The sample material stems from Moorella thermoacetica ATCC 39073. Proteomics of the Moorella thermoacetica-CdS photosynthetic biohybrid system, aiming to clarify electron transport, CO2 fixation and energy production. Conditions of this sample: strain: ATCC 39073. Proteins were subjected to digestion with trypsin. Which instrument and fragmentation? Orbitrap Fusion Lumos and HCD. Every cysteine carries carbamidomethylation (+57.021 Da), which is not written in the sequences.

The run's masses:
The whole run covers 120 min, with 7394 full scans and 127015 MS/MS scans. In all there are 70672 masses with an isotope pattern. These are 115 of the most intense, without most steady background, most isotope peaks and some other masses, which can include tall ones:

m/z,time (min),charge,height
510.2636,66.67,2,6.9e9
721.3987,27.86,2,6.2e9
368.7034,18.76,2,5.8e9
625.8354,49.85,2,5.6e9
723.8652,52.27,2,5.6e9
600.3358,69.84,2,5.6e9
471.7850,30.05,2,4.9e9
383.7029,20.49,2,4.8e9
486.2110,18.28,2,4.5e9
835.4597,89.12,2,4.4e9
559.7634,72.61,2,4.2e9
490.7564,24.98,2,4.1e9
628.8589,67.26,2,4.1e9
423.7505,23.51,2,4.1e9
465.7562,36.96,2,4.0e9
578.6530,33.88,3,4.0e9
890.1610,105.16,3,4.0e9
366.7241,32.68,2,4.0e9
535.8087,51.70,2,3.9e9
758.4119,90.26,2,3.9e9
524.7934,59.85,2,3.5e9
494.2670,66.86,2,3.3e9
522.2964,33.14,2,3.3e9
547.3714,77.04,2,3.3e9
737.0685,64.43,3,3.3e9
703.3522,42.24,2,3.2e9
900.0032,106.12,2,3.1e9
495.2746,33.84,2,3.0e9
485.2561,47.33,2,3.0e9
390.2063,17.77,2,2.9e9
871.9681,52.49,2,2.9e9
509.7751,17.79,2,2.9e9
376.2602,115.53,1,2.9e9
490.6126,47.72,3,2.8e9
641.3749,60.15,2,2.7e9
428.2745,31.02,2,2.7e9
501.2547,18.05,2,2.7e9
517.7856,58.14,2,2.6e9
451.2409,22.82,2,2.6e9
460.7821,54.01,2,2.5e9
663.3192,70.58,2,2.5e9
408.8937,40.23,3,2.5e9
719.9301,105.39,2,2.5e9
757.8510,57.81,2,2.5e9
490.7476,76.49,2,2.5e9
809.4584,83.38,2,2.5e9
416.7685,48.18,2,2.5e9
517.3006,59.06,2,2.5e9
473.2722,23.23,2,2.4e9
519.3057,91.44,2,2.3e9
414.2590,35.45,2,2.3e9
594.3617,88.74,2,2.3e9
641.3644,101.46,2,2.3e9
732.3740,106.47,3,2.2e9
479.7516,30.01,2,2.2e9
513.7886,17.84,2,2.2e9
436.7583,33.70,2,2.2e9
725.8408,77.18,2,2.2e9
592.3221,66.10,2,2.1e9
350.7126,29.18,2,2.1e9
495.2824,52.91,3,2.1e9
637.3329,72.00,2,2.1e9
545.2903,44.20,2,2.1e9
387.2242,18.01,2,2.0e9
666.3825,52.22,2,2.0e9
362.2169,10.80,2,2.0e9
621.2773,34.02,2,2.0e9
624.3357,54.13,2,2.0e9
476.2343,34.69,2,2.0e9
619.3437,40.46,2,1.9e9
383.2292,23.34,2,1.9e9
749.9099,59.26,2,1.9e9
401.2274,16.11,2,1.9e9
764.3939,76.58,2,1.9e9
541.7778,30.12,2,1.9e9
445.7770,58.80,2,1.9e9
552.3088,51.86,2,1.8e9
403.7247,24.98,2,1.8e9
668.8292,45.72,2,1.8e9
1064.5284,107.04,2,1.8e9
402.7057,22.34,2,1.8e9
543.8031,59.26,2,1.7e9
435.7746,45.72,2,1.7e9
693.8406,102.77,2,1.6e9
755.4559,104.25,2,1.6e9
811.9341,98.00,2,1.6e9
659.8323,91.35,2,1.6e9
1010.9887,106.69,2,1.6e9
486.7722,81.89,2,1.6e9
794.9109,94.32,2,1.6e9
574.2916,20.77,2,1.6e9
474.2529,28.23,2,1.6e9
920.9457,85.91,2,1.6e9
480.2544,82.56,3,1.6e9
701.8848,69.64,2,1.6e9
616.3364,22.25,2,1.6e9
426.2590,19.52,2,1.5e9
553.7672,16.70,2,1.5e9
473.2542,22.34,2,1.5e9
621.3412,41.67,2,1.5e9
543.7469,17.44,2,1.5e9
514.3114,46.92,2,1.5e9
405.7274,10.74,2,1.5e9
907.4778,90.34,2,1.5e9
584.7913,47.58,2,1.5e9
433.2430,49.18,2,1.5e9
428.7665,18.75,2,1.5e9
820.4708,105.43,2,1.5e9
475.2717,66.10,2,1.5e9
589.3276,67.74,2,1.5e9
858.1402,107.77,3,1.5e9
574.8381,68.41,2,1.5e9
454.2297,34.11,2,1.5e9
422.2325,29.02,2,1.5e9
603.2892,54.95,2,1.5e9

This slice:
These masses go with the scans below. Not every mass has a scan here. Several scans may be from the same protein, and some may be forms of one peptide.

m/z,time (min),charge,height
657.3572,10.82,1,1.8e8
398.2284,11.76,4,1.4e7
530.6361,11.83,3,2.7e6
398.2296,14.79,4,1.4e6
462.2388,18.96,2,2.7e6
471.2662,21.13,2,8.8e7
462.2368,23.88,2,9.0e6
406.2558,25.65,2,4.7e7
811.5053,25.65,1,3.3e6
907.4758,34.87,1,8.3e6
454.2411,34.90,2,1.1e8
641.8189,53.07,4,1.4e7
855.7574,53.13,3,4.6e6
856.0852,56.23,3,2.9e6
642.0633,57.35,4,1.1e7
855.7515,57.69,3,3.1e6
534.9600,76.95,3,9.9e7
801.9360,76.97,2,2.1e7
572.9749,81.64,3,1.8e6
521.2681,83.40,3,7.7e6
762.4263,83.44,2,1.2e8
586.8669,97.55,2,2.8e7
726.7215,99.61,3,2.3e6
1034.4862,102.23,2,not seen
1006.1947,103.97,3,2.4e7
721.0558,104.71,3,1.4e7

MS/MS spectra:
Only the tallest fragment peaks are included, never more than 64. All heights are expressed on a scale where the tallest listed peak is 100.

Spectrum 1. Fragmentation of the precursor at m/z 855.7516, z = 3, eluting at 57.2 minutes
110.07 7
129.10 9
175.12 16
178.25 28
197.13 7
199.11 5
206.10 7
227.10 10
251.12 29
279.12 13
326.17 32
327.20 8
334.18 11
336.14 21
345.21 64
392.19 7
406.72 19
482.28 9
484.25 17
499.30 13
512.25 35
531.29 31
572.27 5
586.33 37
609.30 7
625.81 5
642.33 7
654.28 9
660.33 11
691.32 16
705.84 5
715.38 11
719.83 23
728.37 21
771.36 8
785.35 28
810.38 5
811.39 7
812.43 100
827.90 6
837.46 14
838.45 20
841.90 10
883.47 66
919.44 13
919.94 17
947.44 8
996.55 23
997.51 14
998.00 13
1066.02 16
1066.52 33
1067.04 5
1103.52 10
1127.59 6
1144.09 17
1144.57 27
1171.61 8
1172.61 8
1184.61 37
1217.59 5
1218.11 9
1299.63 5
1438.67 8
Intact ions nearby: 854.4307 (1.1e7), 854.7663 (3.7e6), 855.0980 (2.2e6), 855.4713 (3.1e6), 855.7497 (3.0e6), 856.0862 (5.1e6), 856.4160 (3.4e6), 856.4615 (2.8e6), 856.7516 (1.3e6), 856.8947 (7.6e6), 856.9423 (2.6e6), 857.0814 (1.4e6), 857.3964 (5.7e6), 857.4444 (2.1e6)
Matched peaks: 110.07: immonium H | 175.12: y1 | 199.11: PE-CO internal | 227.10: PE internal | 251.12: a2 | 279.12: b2 | 336.14: b3 | 406.72: y8++ | 482.28: y5-NH3 | 499.30: y5 | 572.27: b5 | 586.33: y6 | 691.32: b13++ | 715.38: y7 | 719.83: b14++ | 728.37: b6 | 785.35: b15++ | 812.43: y8 | 841.90: b16++ | 883.47: y9 | 919.44: y19++ | 919.94: y19++ M+1 | 996.55: y10 | 997.51: y20++ | 1066.02: y21++ | 1066.52: y21++ M+1 | 1127.59: y11 | 1144.09: y23++ | 1184.61: y12 | 1217.59: y24++ | 1299.63: y13 | 1438.67: b14
Rank 1: MFGVHRPPEGTGN[+0.9840]GMIAPESPGGIR, probability 95%
Source protein: Iron-sulfur cluster carrier protein (Moth_1654, Q2RHY3)

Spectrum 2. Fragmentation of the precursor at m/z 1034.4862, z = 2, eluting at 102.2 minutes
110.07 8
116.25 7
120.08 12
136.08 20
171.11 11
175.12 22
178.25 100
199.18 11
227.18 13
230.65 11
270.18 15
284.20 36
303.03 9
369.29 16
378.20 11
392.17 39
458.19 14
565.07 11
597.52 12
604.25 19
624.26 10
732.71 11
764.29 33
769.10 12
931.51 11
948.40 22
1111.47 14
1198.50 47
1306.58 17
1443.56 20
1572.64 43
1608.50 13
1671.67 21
Matched peaks: 136.08: immonium Y | 171.11: LG internal | 175.12: y1 | 199.18: a2 | 227.18: b2 | 270.18: GLV internal | 284.20: b3 | 392.17: y3 | 604.25: y5 | 764.29: y6 | 948.40: y8 | 1111.47: y9 | 1198.50: y10 | 1443.56: y12 | 1572.64: y13 | 1671.67: y14
Rank 1: ILGLVENMSYALCPDCGR, probability 99%
Source protein: Iron-sulfur cluster carrier protein (Moth_1654, Q2RHY3)

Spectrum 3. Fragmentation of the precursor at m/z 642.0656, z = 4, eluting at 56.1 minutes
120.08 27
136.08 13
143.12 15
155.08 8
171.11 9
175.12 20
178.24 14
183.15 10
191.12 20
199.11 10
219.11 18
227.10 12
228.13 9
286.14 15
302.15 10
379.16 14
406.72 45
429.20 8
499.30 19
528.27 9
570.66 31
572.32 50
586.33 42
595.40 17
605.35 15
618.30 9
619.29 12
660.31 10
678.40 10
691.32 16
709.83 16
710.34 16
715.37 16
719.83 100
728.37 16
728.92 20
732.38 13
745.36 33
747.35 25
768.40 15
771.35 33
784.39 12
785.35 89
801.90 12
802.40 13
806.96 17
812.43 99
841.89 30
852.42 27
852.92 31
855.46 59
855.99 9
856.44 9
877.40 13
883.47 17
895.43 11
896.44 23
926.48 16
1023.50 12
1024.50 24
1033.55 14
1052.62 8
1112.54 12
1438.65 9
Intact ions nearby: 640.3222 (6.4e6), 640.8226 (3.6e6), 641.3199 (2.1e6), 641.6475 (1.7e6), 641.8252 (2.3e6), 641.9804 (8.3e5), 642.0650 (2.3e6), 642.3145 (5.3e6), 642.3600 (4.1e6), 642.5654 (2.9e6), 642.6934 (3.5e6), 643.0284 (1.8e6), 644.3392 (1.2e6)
The same neutral mass as scan 1, at another charge. Recurring here: that scan's b16++, y1, y5, y6, y7, y8, y8++ and y9.
Matched peaks: 120.08: immonium F | 143.12: GI-CO internal | 155.08: PG internal | 171.11: GI internal | 175.12: y1 | 199.11: PE-CO internal | 227.10: PE internal | 228.13: GGI internal | 302.15: GMI internal | 406.72: y8++ | 499.30: y5 | 586.33: y6 | 691.32: b13++ | 715.37: y7 | 719.83: b14++ | 728.37: b6 | 785.35: b15++ | 812.43: y8 | 841.89: b16++ | 877.40: b17++ | 883.47: y9 | 1438.65: b14
Rank 1: MFGVHRPPEGTGN[+0.9840]GMIAPESPGGIR, probability 75%
Source protein: Iron-sulfur cluster carrier protein (Moth_1654, Q2RHY3), if the peptide is right

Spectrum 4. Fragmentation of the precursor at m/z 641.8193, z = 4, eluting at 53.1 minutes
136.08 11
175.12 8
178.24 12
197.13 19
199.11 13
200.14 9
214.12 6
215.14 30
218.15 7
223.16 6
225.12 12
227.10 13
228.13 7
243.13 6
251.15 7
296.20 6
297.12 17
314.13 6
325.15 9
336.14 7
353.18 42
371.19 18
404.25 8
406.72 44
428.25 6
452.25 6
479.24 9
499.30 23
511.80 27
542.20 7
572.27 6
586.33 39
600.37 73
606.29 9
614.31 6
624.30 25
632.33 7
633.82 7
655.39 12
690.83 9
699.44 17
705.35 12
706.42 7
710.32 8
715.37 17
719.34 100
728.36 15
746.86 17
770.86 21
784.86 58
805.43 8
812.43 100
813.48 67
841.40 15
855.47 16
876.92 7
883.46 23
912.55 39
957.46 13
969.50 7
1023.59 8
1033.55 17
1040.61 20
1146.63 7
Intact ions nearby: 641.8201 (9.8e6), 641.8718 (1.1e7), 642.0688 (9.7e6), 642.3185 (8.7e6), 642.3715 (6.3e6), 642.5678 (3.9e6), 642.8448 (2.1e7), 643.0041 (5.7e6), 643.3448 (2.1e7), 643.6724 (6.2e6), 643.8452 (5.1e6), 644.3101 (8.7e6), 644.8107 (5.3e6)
Relative to scan 1, the neutral mass is about 0.98 Da lighter. Shared peaks include scan 1's b6, y1, y5, y6, y7, y8, y8++ and y9. Moved by the same mass, divided by the ion's charge: scan 1's b13++ to 690.83, b14++ to 719.34, b15++ to 784.86, b16++ to 841.40.
Matched peaks: 175.12: y1 | 228.13: GGI internal | 314.13: PES internal | 336.14: b3 | 406.72: y8++ | 499.30: y5 | 572.27: b5 | 586.33: y6 | 690.83: b13++ | 715.37: y7 | 719.34: b14++ | 728.36: b6 | 784.86: b15++ | 812.43: y8 | 841.40: b16++ | 876.92: b17++ | 883.46: y9
Rank 1: MFGVHRPPEGTGNGMIAPESPGGIR, probability 99%
Source protein: Iron-sulfur cluster carrier protein (Moth_1654, Q2RHY3)
Another precursor seems to contribute: EIQVNVPVSVAK [z=2] - 218.15: y2 | 243.13: b2 | 371.19: b3 | 404.25: y4 | 600.37: y6 | 699.44: y7 | 912.55: y9 | 1040.61: y10

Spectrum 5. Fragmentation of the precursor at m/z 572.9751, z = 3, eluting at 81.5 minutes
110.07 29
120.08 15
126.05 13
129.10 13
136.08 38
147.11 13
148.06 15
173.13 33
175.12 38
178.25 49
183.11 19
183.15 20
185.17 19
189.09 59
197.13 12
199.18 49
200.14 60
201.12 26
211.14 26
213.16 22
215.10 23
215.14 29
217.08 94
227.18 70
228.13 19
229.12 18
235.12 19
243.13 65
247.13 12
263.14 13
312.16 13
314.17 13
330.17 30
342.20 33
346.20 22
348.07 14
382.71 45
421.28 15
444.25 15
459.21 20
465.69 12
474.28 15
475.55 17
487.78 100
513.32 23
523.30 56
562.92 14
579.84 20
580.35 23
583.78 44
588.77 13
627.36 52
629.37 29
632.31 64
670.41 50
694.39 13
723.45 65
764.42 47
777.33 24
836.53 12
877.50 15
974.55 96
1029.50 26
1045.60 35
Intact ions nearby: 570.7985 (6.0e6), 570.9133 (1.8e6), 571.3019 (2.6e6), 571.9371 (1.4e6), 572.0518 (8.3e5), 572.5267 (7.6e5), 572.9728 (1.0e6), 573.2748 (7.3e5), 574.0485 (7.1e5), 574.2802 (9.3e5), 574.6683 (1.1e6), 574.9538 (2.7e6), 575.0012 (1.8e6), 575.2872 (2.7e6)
Matched peaks: 110.07: immonium H | 175.12: y1 | 200.14: a2 | 228.13: b2 | 474.28: y3 | 583.78: y9++ | 632.31: y10++ | 670.41: y5 | 1029.50: y8
Rank 1: NLLLPHEDDPVIWR, probability 99%
Source protein: Iron-sulfur cluster carrier protein (Moth_1654, Q2RHY3)

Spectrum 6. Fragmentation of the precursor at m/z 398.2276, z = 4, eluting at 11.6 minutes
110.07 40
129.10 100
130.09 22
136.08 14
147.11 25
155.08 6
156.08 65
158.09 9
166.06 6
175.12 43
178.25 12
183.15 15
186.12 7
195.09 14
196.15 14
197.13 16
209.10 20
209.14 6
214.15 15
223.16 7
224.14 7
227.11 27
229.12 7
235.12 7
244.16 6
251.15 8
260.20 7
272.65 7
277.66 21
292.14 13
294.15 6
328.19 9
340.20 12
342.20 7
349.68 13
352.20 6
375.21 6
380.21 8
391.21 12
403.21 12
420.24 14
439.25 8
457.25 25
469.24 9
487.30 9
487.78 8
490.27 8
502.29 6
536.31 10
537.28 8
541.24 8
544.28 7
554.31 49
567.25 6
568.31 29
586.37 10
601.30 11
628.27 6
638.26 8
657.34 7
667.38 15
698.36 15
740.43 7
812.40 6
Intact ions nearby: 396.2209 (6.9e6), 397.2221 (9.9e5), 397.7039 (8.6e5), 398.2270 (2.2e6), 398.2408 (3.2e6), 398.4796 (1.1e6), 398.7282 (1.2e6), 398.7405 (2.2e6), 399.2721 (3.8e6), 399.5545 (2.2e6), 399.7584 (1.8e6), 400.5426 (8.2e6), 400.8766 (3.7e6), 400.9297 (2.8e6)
Matched peaks: 110.07: immonium H | 129.10: y1-H2O | 130.09: y1-NH3 | 147.11: y1 | 251.15: b5-H2O++ | 260.20: y2 | 403.21: b4-NH3 | 420.24: b4 | 439.25: y7++ | 487.78: y8++ | 490.27: b9++ | 502.29: b5-NH3 | 536.31: y9++ | 657.34: b12-NH3++ | 740.43: y6
Rank 1: KPGHVPPHELTHIK, probability 99%
Source protein: Iron-sulfur cluster carrier protein (Moth_1654, Q2RHY3)

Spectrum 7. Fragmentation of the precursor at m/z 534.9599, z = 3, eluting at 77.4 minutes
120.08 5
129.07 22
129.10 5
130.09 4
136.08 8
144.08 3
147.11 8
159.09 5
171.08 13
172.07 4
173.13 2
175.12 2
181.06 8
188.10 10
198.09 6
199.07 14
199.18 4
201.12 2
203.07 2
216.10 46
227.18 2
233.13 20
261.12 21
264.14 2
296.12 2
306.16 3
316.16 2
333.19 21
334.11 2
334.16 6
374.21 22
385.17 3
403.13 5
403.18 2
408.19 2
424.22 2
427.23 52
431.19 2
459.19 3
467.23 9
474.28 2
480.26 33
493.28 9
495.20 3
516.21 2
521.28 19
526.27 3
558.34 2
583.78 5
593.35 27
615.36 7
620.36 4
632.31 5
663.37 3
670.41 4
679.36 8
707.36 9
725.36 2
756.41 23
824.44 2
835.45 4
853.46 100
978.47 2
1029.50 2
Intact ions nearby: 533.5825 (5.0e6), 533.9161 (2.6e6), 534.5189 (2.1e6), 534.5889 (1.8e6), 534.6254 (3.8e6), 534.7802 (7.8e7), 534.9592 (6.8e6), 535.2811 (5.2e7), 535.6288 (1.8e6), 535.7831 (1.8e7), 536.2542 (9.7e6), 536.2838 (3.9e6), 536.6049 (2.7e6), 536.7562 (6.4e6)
Against scan 5, the neutral mass is about 114.05 Da lighter. Recurring here: that scan's y1, y3, y5, y8, y9++ and y10++.
Matched peaks: 159.09: immonium W | 175.12: y1 | 199.18: a2 | 227.18: b2 | 474.28: y3 | 583.78: y9++ | 632.31: y10++ | 670.41: y5 | 1029.50: y8
Rank 1: LLLPHEDDPVIWR, probability 80%
Source protein: Iron-sulfur cluster carrier protein (Moth_1654, Q2RHY3), if the peptide is right

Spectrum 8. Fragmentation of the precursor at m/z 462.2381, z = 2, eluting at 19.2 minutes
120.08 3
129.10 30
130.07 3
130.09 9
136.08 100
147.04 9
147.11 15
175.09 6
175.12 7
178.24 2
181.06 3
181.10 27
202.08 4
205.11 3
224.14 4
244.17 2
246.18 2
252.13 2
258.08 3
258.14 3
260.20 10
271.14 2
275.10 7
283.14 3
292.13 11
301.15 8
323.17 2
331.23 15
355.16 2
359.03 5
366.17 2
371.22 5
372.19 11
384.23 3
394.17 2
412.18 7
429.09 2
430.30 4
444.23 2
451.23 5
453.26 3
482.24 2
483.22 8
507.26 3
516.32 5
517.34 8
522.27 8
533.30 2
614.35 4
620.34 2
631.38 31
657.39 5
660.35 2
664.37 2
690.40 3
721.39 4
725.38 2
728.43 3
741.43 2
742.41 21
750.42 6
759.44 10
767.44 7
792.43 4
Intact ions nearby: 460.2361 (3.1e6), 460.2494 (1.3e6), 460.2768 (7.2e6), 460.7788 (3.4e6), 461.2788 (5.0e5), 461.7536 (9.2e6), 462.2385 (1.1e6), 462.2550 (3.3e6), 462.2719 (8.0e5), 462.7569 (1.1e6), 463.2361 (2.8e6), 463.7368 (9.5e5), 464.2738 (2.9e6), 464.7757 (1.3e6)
Matched peaks: 129.10: y1-H2O | 130.09: y1-NH3 | 147.11: y1 | 175.09: a2 | 246.18: y2 | 507.26: y4 | 620.34: y5 | 657.39: y6-CH4SO | 721.39: y6 | 728.43: y7-CH4SO | 792.43: y7
Rank 1: MATIM[+15.9949]NVK, probability 90%
Source protein: Iron-sulfur cluster carrier protein (Moth_1654, Q2RHY3)
Another precursor seems to contribute: YQNSVALK [z=2] - 260.20: y2 | 292.13: b2 | 331.23: y3 | 430.30: y4 | 631.38: y6 | 759.44: y7

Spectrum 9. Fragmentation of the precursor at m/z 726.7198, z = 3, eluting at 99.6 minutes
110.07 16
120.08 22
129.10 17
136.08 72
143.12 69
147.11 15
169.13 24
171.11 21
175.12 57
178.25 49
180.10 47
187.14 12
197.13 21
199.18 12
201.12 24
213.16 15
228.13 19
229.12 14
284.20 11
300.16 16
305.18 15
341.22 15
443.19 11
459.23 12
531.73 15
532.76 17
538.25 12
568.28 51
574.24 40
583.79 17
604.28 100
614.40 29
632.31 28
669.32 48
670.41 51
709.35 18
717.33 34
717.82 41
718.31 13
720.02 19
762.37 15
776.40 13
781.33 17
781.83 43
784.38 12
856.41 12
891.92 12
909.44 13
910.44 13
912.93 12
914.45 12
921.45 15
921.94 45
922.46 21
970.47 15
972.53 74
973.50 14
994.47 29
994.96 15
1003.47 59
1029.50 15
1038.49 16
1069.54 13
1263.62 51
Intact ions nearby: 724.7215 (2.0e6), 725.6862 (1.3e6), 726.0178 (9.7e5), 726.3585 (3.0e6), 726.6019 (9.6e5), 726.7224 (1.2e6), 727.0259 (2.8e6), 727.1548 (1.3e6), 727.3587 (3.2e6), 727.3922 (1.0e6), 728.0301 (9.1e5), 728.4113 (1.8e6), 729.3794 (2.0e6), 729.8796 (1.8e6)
Matched peaks: 110.07: immonium H | 175.12: y1 | 197.13: b2-CH4SO | 583.79: y9++ | 632.31: y10++ | 670.41: y5 | 1029.50: y8 | 1263.62: y10
Rank 1: IM[+15.9949]SLNLLLPHEDDPVIWR as its M+1 isotope, probability 75%
Source protein: Iron-sulfur cluster carrier protein (Moth_1654, Q2RHY3), if the peptide is right

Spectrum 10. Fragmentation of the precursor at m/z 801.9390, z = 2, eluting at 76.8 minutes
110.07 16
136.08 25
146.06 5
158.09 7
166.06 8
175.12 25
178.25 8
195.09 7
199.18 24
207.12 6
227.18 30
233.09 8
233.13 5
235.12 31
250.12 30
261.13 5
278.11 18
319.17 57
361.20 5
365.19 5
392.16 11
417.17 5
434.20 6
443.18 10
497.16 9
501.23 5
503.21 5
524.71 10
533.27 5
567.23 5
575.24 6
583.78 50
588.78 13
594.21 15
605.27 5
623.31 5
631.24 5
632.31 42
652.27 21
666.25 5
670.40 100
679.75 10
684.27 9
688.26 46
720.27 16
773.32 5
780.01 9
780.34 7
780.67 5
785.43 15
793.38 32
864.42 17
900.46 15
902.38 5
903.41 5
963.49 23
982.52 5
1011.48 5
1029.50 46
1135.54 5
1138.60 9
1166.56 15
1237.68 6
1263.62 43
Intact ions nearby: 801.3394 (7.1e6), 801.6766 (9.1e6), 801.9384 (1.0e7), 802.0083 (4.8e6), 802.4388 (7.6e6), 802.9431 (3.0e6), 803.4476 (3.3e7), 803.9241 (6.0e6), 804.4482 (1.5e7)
Against scan 5, the neutral mass is about 114.04 Da lighter. Shared peaks include that scan's y1, y5, y8, y9++ and y10++.
Matched peaks: 110.07: immonium H | 158.09: y1-NH3 | 175.12: y1 | 199.18: a2 | 207.12: PH-CO internal | 227.18: b2 | 235.12: PH internal | 361.20: y2 | 497.16: HEDD internal | 583.78: y9++ | 594.21: PHEDD internal | 623.31: y10-H2O++ | 632.31: y10++ | 670.40: y5 | 785.43: y6 | 900.46: y7 | 1029.50: y8 | 1166.56: y9 | 1263.62: y10
Rank 1: LLLPHEDDPVIWR, probability 99%
Source protein: Iron-sulfur cluster carrier protein (Moth_1654, Q2RHY3)

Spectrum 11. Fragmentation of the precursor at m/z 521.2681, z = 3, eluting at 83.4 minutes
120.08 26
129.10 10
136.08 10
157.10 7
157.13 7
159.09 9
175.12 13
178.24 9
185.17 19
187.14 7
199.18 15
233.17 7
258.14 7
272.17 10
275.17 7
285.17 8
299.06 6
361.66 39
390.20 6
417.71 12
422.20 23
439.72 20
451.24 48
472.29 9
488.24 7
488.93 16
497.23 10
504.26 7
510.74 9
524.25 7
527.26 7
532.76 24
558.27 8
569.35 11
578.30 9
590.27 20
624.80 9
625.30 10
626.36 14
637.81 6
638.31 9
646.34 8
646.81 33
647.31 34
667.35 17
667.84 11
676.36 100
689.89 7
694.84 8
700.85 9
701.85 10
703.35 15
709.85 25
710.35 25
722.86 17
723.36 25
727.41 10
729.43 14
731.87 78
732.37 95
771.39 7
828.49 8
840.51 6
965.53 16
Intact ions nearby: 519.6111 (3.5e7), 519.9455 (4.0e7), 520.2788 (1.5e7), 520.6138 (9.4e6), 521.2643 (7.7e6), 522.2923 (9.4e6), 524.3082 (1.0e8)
Matched peaks: 129.10: a2 | 157.10: b2 | 175.12: y1 | 272.17: y2 | 285.17: y5++ | 472.29: y4 | 488.24: y14+++ | 532.76: y10++ | 569.35: y5 | 590.27: y11++ | 626.36: y6 | 637.81: y12-H2O++ | 638.31: y12-H2O++ M+1 | 646.81: y12++ | 647.31: y12++ M+1 | 694.84: y13-NH3++ | 703.35: y13++ | 722.86: y14-H2O++ | 723.36: y14-H2O++ M+1 | 727.41: y7 | 731.87: y14++ | 732.37: y14++ M+1
Rank 1: VGILDADITGPSIPR, carrying a calcium ion in place of two protons (+37.947 Da) at an undetermined site, probability 90%
Source protein: Iron-sulfur cluster carrier protein (Moth_1654, Q2RHY3)

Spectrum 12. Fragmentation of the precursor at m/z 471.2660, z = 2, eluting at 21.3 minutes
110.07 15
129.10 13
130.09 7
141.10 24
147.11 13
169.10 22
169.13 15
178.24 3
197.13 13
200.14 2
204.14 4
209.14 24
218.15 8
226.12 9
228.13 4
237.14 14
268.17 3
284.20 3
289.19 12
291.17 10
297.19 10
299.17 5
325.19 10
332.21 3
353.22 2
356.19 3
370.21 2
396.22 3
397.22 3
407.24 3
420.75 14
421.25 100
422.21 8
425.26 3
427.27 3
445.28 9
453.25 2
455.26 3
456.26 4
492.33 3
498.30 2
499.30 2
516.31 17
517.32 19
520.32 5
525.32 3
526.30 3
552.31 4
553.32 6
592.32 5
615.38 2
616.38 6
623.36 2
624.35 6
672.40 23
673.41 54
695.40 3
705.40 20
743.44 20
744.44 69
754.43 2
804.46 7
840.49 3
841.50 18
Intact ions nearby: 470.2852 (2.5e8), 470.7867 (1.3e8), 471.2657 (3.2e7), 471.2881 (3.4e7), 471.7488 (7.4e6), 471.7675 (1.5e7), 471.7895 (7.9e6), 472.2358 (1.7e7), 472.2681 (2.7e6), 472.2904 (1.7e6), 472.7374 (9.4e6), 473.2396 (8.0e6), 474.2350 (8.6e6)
Matched peaks: 110.07: immonium H | 129.10: y1-H2O | 130.09: y1-NH3 | 147.11: y1 | 204.14: y2 | 209.14: a2 | 237.14: b2 | 291.17: y3 | 332.21: b3-H2O | 407.24: b4 | 422.21: y4 | 492.33: a5 | 520.32: b5 | 592.32: y6 | 705.40: y7 | 804.46: y8
Rank 1: HVIGIMSGK, probability 99%
Source protein: Iron-sulfur cluster carrier protein (Moth_1654, Q2RHY3)
Another precursor seems to contribute: VPAGVAGVAAK [z=2] - 197.13: b2 | 218.15: y2 | 268.17: b3 | 289.19: y3 | 325.19: b4 | 445.28: y5 | 516.31: y6 | 552.31: b7 | 615.38: y7 | 672.40: y8 | 743.44: y9

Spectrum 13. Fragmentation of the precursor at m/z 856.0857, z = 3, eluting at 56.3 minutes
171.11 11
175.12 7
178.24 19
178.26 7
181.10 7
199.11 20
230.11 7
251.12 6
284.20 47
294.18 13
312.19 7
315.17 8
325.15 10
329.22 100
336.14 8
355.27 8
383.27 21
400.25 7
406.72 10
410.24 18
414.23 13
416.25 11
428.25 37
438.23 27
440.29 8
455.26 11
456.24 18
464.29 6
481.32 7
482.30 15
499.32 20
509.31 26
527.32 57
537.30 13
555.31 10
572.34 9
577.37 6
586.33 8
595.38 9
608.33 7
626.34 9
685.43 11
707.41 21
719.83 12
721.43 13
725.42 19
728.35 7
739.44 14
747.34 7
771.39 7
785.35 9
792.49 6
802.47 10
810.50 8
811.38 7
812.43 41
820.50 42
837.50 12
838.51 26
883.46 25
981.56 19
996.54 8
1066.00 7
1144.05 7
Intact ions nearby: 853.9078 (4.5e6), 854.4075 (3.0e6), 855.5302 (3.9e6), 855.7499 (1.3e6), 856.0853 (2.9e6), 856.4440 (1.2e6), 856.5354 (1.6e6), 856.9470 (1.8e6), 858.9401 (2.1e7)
Matched peaks: 175.12: y1 | 251.12: a2 | 336.14: b3 | 406.72: y8++ | 586.33: y6 | 719.83: b14++ | 728.35: b6 | 785.35: b15++ | 812.43: y8 | 883.46: y9 | 996.54: y10 | 1066.00: y21++ | 1144.05: y23++
Rank 1: MFGVHRPPEGTGN[+0.9840]GMIAPESPGGIR as its M+1 isotope, probability 90%
Source protein: Iron-sulfur cluster carrier protein (Moth_1654, Q2RHY3)

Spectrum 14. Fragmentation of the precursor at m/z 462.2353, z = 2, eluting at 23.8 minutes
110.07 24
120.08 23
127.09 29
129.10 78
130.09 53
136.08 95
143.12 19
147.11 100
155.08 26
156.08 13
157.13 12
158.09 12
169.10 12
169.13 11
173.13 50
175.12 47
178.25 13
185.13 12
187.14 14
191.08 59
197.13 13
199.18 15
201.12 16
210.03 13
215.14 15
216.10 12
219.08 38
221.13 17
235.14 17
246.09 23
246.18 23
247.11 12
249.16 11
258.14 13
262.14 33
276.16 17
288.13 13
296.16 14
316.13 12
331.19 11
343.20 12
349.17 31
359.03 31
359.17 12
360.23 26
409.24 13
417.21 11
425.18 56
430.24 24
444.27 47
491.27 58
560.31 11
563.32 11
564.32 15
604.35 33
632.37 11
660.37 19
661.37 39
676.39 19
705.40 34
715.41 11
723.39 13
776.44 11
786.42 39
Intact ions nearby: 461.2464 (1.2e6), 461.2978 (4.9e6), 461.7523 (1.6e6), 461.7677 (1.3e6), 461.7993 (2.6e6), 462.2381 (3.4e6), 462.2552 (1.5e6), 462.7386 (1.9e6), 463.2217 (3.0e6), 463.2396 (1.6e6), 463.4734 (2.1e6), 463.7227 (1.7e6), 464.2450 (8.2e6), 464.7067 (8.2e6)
Matched peaks: 129.10: y1-H2O | 130.09: y1-NH3 | 147.11: y1 | 155.08: b2-CH4SO | 191.08: a2 | 219.08: b2 | 246.18: y2 | 343.20: y3-NH3 | 359.17: IMN internal | 360.23: y3 | 430.24: precursor-CH4SO++ | 491.27: y4 | 604.35: y5 | 705.40: y6 | 776.44: y7
Rank 1: M[+15.9949]ATIMNVK, probability 90%
Source protein: Iron-sulfur cluster carrier protein (Moth_1654, Q2RHY3)

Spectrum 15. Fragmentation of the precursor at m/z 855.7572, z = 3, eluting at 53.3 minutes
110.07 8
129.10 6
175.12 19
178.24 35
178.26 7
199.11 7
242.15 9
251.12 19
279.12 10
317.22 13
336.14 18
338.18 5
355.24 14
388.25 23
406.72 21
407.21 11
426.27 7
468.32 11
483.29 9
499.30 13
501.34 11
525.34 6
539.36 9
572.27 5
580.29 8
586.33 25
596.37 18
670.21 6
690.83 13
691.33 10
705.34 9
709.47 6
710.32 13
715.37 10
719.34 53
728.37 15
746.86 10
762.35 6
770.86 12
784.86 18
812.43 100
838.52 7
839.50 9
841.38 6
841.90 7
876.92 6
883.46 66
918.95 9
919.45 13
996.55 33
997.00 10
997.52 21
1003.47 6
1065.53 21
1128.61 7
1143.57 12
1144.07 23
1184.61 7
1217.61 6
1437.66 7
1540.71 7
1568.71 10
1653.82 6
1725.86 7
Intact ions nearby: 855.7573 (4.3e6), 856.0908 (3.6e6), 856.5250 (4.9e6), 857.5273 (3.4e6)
Matched peaks: 110.07: immonium H | 175.12: y1 | 251.12: a2 | 279.12: b2 | 336.14: b3 | 406.72: y8++ | 499.30: y5 | 572.27: b5 | 586.33: y6 | 690.83: b13++ | 715.37: y7 | 719.34: b14++ | 728.37: b6 | 784.86: b15++ | 812.43: y8 | 876.92: b17++ | 883.46: y9 | 918.95: y19++ | 919.45: y19++ M+1 | 996.55: y10 | 997.00: y20++ | 1065.53: y21++ | 1143.57: y23++ | 1144.07: y23++ M+1 | 1184.61: y12 | 1437.66: b14 | 1540.71: a15 | 1568.71: b15
Rank 1: MFGVHRPPEGTGNGMIAPESPGGIR as its M+1 isotope, probability 99%
Source protein: Iron-sulfur cluster carrier protein (Moth_1654, Q2RHY3)

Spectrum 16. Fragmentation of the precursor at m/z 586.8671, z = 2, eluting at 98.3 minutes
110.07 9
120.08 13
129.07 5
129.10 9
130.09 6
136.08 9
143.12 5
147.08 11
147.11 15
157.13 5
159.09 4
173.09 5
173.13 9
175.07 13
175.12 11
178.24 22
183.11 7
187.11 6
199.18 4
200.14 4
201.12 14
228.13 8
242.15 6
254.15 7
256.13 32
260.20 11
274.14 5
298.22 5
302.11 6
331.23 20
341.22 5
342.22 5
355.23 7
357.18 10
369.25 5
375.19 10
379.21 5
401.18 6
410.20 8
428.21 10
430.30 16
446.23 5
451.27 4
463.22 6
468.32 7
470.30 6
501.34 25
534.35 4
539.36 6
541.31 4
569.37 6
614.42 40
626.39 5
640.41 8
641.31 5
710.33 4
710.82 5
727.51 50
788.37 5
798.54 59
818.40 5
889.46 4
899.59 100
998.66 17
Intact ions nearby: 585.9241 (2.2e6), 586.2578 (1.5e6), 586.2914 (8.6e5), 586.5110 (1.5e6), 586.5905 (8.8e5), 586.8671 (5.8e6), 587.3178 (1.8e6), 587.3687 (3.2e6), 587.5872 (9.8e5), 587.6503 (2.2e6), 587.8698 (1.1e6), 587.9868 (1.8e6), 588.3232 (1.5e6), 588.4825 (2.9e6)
Matched peaks: 129.10: y1-H2O | 130.09: y1-NH3 | 147.08: a2 | 147.11: y1 | 173.09: TA internal | 173.13: VT-CO internal | 175.07: b2 | 183.11: VT-H2O internal | 187.11: SV internal | 201.12: VT internal | 242.15: AVA internal | 256.13: b3-H2O | 260.20: y2 | 274.14: b3 | 298.22: ALL internal | 331.23: y3 | 355.23: LAVA internal | 357.18: b4-H2O | 369.25: ALLA internal | 375.19: b4 | 428.21: b5-H2O | 430.30: y4 | 446.23: b5 | 501.34: y5 | 614.42: y6 | 727.51: y7 | 798.54: y8 | 899.59: y9 | 998.66: y10
Rank 1: SSVTALLAVALK, probability 99%
Source protein: Iron-sulfur cluster carrier protein (Moth_1654, Q2RHY3)

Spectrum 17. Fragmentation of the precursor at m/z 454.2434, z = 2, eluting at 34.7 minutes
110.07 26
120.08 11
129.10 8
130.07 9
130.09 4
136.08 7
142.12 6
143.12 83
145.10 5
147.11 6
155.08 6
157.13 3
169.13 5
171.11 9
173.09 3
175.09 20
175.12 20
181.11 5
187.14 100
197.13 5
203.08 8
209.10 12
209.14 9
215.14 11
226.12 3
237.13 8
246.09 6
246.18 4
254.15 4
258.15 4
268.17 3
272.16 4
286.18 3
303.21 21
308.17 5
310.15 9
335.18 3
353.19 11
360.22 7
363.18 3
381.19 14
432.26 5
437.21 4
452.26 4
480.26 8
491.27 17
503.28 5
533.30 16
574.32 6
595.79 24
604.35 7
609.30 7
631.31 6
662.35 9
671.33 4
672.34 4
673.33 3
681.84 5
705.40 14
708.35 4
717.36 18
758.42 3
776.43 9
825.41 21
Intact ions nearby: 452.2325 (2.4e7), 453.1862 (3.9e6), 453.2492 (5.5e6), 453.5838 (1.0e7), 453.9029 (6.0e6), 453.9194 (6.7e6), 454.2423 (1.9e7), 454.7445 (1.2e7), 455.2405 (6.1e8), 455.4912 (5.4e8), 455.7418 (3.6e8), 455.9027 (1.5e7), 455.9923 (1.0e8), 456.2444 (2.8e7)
Relative to scan 14, this peptide measures about 15.98 Da lighter. The peaks in common include that scan's y1, y2, y3, y4, y5, y6 and y7.
Matched peaks: 129.10: y1-H2O | 130.09: y1-NH3 | 147.11: y1 | 175.09: a2 | 203.08: b2 | 246.18: y2 | 360.22: y3 | 491.27: y4 | 604.35: y5 | 705.40: y6 | 758.42: y7-H2O | 776.43: y7
Rank 1: MATIMNVK, probability 90%
Source protein: Iron-sulfur cluster carrier protein (Moth_1654, Q2RHY3)

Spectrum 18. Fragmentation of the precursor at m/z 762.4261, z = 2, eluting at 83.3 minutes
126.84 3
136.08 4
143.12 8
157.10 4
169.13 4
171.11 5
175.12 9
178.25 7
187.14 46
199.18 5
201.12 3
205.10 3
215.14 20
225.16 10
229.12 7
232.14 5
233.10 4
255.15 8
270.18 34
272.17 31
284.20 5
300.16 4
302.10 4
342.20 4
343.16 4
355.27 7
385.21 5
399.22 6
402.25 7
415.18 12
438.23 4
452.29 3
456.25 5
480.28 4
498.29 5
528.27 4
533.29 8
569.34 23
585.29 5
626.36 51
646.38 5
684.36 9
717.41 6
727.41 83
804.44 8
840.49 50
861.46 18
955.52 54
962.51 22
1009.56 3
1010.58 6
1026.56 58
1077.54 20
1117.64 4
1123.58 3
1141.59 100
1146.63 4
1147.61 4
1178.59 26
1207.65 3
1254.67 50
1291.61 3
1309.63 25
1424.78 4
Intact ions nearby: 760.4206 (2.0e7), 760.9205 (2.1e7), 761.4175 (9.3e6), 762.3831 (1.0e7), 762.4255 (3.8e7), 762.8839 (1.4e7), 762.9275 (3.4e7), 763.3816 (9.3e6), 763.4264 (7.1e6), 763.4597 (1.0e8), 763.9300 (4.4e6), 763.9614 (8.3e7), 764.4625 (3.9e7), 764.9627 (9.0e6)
Against scan 11, this peptide measures about 37.94 Da lighter. The peaks in common include that scan's b2, y1, y2, y5, y6 and y7.
Matched peaks: 143.12: GI-CO internal | 157.10: b2 | 171.11: GI internal | 175.12: y1 | 187.14: IT-CO internal | 201.12: SI internal | 215.14: IT internal | 229.12: LD internal | 255.15: y2-NH3 | 270.18: b3 | 272.17: y2 | 284.20: GIL internal | 300.16: LDA internal | 302.10: DAD internal | 342.20: ILD internal | 343.16: TGPS internal | 399.22: GILD internal | 415.18: LDAD internal | 480.28: b5-H2O | 498.29: b5 | 569.34: y5 | 626.36: y6 | 684.36: b7 | 727.41: y7 | 840.49: y8 | 1026.56: y10 | 1123.58: y11-H2O | 1141.59: y11 | 1254.67: y12 | 1424.78: y14
Rank 1: VGILDADITGPSIPR, probability 99%
Source protein: Iron-sulfur cluster carrier protein (Moth_1654, Q2RHY3)

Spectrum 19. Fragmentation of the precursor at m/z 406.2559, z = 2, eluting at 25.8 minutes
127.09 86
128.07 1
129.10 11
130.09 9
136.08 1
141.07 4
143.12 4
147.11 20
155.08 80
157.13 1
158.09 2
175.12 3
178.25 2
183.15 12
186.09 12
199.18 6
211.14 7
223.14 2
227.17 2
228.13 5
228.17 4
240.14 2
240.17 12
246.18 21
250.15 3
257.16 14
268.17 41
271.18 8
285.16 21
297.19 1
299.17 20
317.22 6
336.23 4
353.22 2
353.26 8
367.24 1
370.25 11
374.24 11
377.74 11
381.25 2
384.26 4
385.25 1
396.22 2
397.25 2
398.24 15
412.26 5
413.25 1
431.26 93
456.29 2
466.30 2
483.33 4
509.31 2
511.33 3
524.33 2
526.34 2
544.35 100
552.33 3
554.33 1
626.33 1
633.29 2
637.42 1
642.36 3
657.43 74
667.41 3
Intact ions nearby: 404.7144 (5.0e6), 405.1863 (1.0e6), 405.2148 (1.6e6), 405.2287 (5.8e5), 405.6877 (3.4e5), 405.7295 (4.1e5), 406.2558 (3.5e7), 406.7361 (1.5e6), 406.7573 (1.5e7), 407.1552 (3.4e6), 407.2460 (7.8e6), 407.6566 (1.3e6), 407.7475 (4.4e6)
Matched peaks: 127.09: a2 | 129.10: y1-H2O | 130.09: y1-NH3 | 147.11: y1 | 155.08: b2 | 183.15: PL-CO internal | 186.09: GGA internal | 199.18: LI-CO internal | 211.14: PL internal | 227.17: LI internal | 228.17: y2-H2O | 240.17: a3 | 246.18: y2 | 250.15: b3-H2O | 268.17: b3 | 285.16: GGAV internal | 299.17: IGGA internal | 317.22: y3 | 353.26: a4 | 374.24: y4 | 377.74: y8++ | 381.25: b4 | 397.25: precursor-H2O++ | 431.26: y5 | 509.31: PLIGGA internal | 544.35: y6 | 657.43: y7
Rank 1: GPLIGGAVK, probability 99%
Source protein: Iron-sulfur cluster carrier protein (Moth_1654, Q2RHY3)
Another precursor seems to contribute: GLGEAPLR [z=2] - 175.12: y1 | 228.13: b3 | 385.25: y3 | 456.29: y4 | 642.36: y6

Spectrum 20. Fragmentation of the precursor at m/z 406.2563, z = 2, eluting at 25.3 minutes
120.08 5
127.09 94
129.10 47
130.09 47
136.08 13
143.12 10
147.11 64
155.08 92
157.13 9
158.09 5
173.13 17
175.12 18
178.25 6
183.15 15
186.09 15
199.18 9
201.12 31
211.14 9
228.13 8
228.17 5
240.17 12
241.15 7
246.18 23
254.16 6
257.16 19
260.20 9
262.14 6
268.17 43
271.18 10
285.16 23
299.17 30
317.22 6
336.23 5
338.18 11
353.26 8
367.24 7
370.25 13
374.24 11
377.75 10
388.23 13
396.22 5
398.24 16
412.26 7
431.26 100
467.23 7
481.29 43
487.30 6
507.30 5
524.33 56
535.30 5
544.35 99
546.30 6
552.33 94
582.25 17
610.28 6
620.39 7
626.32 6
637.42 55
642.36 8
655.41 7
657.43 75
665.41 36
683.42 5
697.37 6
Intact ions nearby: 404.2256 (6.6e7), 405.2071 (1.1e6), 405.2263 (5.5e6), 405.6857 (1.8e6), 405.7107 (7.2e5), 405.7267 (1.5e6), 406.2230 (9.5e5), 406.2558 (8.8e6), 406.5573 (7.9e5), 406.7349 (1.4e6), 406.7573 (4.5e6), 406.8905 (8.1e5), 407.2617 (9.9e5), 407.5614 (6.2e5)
The same precursor as scan 19 and at about the same time. The peaks in common include that scan's y1, y2, y3, y4, y5, y6, y7 and y8++.
Matched peaks: 127.09: a2 | 129.10: y1-H2O | 130.09: y1-NH3 | 147.11: y1 | 155.08: b2 | 183.15: PL-CO internal | 186.09: GGA internal | 211.14: PL internal | 228.13: IGG internal | 228.17: y2-H2O | 240.17: a3 | 246.18: y2 | 268.17: b3 | 285.16: GGAV internal | 299.17: IGGA internal | 317.22: y3 | 374.24: y4 | 377.75: y8++ | 431.26: y5 | 544.35: y6 | 657.43: y7
Rank 1: GPLIGGAVK, probability 99%
Source protein: Iron-sulfur cluster carrier protein (Moth_1654, Q2RHY3)

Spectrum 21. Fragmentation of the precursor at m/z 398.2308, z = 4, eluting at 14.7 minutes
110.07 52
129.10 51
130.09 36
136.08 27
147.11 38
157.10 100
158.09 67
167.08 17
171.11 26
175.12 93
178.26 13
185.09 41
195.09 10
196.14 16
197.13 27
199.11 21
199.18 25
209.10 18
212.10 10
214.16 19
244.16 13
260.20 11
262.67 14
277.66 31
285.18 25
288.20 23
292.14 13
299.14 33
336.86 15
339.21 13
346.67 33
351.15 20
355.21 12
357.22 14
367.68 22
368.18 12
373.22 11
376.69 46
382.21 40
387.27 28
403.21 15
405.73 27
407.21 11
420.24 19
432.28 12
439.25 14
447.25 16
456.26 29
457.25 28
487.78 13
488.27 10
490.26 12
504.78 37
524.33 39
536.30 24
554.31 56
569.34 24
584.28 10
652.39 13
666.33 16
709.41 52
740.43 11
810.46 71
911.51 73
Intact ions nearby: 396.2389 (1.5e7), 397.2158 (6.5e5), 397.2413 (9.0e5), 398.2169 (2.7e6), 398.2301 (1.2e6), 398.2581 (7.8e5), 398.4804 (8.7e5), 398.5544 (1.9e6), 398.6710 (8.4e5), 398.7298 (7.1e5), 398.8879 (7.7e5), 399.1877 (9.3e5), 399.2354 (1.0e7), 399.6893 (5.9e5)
The same precursor as scan 6, but 3 min later. The peaks in common include that scan's b4, b9++, y1, y2, y6, y7++, y8++ and y9++.
Matched peaks: 110.07: immonium H | 129.10: y1-H2O | 130.09: y1-NH3 | 147.11: y1 | 260.20: y2 | 403.21: b4-NH3 | 420.24: b4 | 439.25: y7++ | 487.78: y8++ | 490.26: b9++ | 536.30: y9++ | 740.43: y6
Rank 1: KPGHVPPHELTHIK, probability 90%
Source protein: Iron-sulfur cluster carrier protein (Moth_1654, Q2RHY3)

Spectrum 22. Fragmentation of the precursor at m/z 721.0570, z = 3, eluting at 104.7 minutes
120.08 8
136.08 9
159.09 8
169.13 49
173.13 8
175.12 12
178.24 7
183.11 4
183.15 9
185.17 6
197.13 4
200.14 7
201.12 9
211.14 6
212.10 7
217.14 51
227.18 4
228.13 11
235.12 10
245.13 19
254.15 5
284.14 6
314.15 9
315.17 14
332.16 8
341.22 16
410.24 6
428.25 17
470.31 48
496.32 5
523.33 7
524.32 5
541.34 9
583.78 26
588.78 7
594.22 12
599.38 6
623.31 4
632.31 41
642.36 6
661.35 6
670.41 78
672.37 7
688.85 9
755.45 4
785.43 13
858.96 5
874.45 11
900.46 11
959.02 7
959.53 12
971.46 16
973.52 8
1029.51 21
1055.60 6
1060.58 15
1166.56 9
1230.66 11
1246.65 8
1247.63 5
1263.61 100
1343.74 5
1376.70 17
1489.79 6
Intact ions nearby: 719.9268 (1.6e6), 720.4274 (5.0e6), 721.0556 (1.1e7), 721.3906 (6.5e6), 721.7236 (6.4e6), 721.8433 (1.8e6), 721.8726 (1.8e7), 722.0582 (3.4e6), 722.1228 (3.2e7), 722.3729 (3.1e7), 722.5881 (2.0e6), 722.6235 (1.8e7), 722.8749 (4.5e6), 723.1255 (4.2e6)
Against scan 5, the neutral mass is about 444.25 Da heavier. The peaks in common include that scan's y1, y5, y8, y9++ and y10++.
Matched peaks: 159.09: immonium W | 169.13: PV-CO internal | 173.13: SL-CO internal | 175.12: y1 | 183.11: SL-H2O internal | 183.15: LP-CO internal | 197.13: PV internal | 200.14: LN-CO internal | 201.12: SL internal | 211.14: LP internal | 217.14: a2 | 227.18: LL internal | 228.13: LN internal | 235.12: PH internal | 245.13: b2 | 314.15: b3-H2O | 315.17: SLN internal | 332.16: b3 | 341.22: LNL internal | 428.25: SLNL internal | 583.78: y9++ | 594.22: PHEDD internal | 623.31: y10-H2O++ | 632.31: y10++ | 670.41: y5 | 785.43: y6 | 858.96: y14++ | 900.46: y7 | 959.02: y16++ | 1029.51: y8 | 1166.56: y9 | 1263.61: y10 | 1376.70: y11 | 1489.79: y12
Rank 1: IMSLNLLLPHEDDPVIWR, probability 99%
Source protein: Iron-sulfur cluster carrier protein (Moth_1654, Q2RHY3)

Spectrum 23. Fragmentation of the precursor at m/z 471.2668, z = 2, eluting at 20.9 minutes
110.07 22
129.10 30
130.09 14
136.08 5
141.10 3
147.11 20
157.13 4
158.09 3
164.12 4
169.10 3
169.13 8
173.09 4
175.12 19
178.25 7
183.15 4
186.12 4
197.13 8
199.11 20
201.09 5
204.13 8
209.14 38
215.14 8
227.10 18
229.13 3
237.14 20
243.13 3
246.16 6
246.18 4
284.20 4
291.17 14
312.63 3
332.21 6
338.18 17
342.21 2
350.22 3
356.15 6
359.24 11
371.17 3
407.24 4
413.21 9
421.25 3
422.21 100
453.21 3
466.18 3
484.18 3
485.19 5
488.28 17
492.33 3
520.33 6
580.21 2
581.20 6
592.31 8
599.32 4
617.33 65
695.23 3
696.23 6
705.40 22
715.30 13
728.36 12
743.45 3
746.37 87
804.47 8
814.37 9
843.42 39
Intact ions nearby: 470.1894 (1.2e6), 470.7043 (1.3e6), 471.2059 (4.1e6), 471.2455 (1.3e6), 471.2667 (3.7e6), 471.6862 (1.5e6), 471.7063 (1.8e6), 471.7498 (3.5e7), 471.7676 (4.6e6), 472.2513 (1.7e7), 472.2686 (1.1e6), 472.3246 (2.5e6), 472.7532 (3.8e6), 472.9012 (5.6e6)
Same precursor as scan 12 and at about the same time. The peaks in common include that scan's b4, b5, y1, y2, y3, y6, y7 and y8.
Matched peaks: 110.07: immonium H | 129.10: y1-H2O | 130.09: y1-NH3 | 147.11: y1 | 186.12: y2-H2O | 204.13: y2 | 209.14: a2 | 237.14: b2 | 284.20: IGI internal | 291.17: y3 | 332.21: b3-H2O | 350.22: b3 | 407.24: b4 | 492.33: a5 | 520.33: b5 | 592.31: y6 | 705.40: y7 | 804.47: y8
Rank 1: HVIGIMSGK, probability 99%
Source protein: Iron-sulfur cluster carrier protein (Moth_1654, Q2RHY3)
Another precursor seems to contribute: VPEEEIAR [z=2] - 175.12: y1 | 197.13: b2 | 246.16: y2 | 359.24: y3 | 488.28: y4 | 617.33: y5 | 746.37: y6 | 843.42: y7

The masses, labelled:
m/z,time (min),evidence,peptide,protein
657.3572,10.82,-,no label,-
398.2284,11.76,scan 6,KPGHVPPHELTHIK,Iron-sulfur cluster carrier protein (Q2RHY3)
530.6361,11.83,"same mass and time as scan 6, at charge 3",KPGHVPPHELTHIK,Iron-sulfur cluster carrier protein (Q2RHY3)
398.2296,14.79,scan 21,KPGHVPPHELTHIK,Iron-sulfur cluster carrier protein (Q2RHY3)
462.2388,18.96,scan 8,MATIM[+15.9949]NVK,Iron-sulfur cluster carrier protein (Q2RHY3)
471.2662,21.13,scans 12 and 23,HVIGIMSGK,Iron-sulfur cluster carrier protein (Q2RHY3)
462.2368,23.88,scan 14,M[+15.9949]ATIMNVK,Iron-sulfur cluster carrier protein (Q2RHY3)
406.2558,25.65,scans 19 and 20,GPLIGGAVK,Iron-sulfur cluster carrier protein (Q2RHY3)
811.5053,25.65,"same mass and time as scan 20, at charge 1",GPLIGGAVK,Iron-sulfur cluster carrier protein (Q2RHY3)
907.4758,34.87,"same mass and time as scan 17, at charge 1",MATIMNVK,Iron-sulfur cluster carrier protein (Q2RHY3)
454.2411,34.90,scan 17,MATIMNVK,Iron-sulfur cluster carrier protein (Q2RHY3)
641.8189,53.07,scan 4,MFGVHRPPEGTGNGMIAPESPGGIR,Iron-sulfur cluster carrier protein (Q2RHY3)
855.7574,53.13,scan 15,MFGVHRPPEGTGNGMIAPESPGGIR as its M+1 isotope,Iron-sulfur cluster carrier protein (Q2RHY3)
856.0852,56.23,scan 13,MFGVHRPPEGTGN[+0.9840]GMIAPESPGGIR as its M+1 isotope,Iron-sulfur cluster carrier protein (Q2RHY3)
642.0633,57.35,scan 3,MFGVHRPPEGTGN[+0.9840]GMIAPESPGGIR (uncertain),"Iron-sulfur cluster carrier protein (Q2RHY3), if the peptide is right"
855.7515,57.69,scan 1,MFGVHRPPEGTGN[+0.9840]GMIAPESPGGIR,Iron-sulfur cluster carrier protein (Q2RHY3)
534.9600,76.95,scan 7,LLLPHEDDPVIWR (uncertain),"Iron-sulfur cluster carrier protein (Q2RHY3), if the peptide is right"
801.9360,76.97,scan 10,LLLPHEDDPVIWR,Iron-sulfur cluster carrier protein (Q2RHY3)
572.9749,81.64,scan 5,NLLLPHEDDPVIWR,Iron-sulfur cluster carrier protein (Q2RHY3)
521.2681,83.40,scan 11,VGILDADITGPSIPR with a calcium ion in place of two protons (+37.947 Da) (unlocalised),Iron-sulfur cluster carrier protein (Q2RHY3)
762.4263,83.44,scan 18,VGILDADITGPSIPR,Iron-sulfur cluster carrier protein (Q2RHY3)
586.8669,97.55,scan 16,SSVTALLAVALK,Iron-sulfur cluster carrier protein (Q2RHY3)
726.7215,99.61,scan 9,IM[+15.9949]SLNLLLPHEDDPVIWR as its M+1 isotope (uncertain),"Iron-sulfur cluster carrier protein (Q2RHY3), if the peptide is right"
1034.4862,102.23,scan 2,ILGLVENMSYALCPDCGR,Iron-sulfur cluster carrier protein (Q2RHY3)
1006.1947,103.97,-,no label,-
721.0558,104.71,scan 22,IMSLNLLLPHEDDPVIWR,Iron-sulfur cluster carrier protein (Q2RHY3)

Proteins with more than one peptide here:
- Scans 1, 2, 4, 5, 6, 8, 10, 11, 12, 13, 14, 15, 16, 17, 18, 19, 20, 21, 22 and 23: 11 peptides of Iron-sulfur cluster carrier protein (Moth_1654, Q2RHY3). These scans cover residues 23-45, 51-62, 68-134 and 192-217 of its 279 residues. Scans 3, 7 and 9 may belong here too.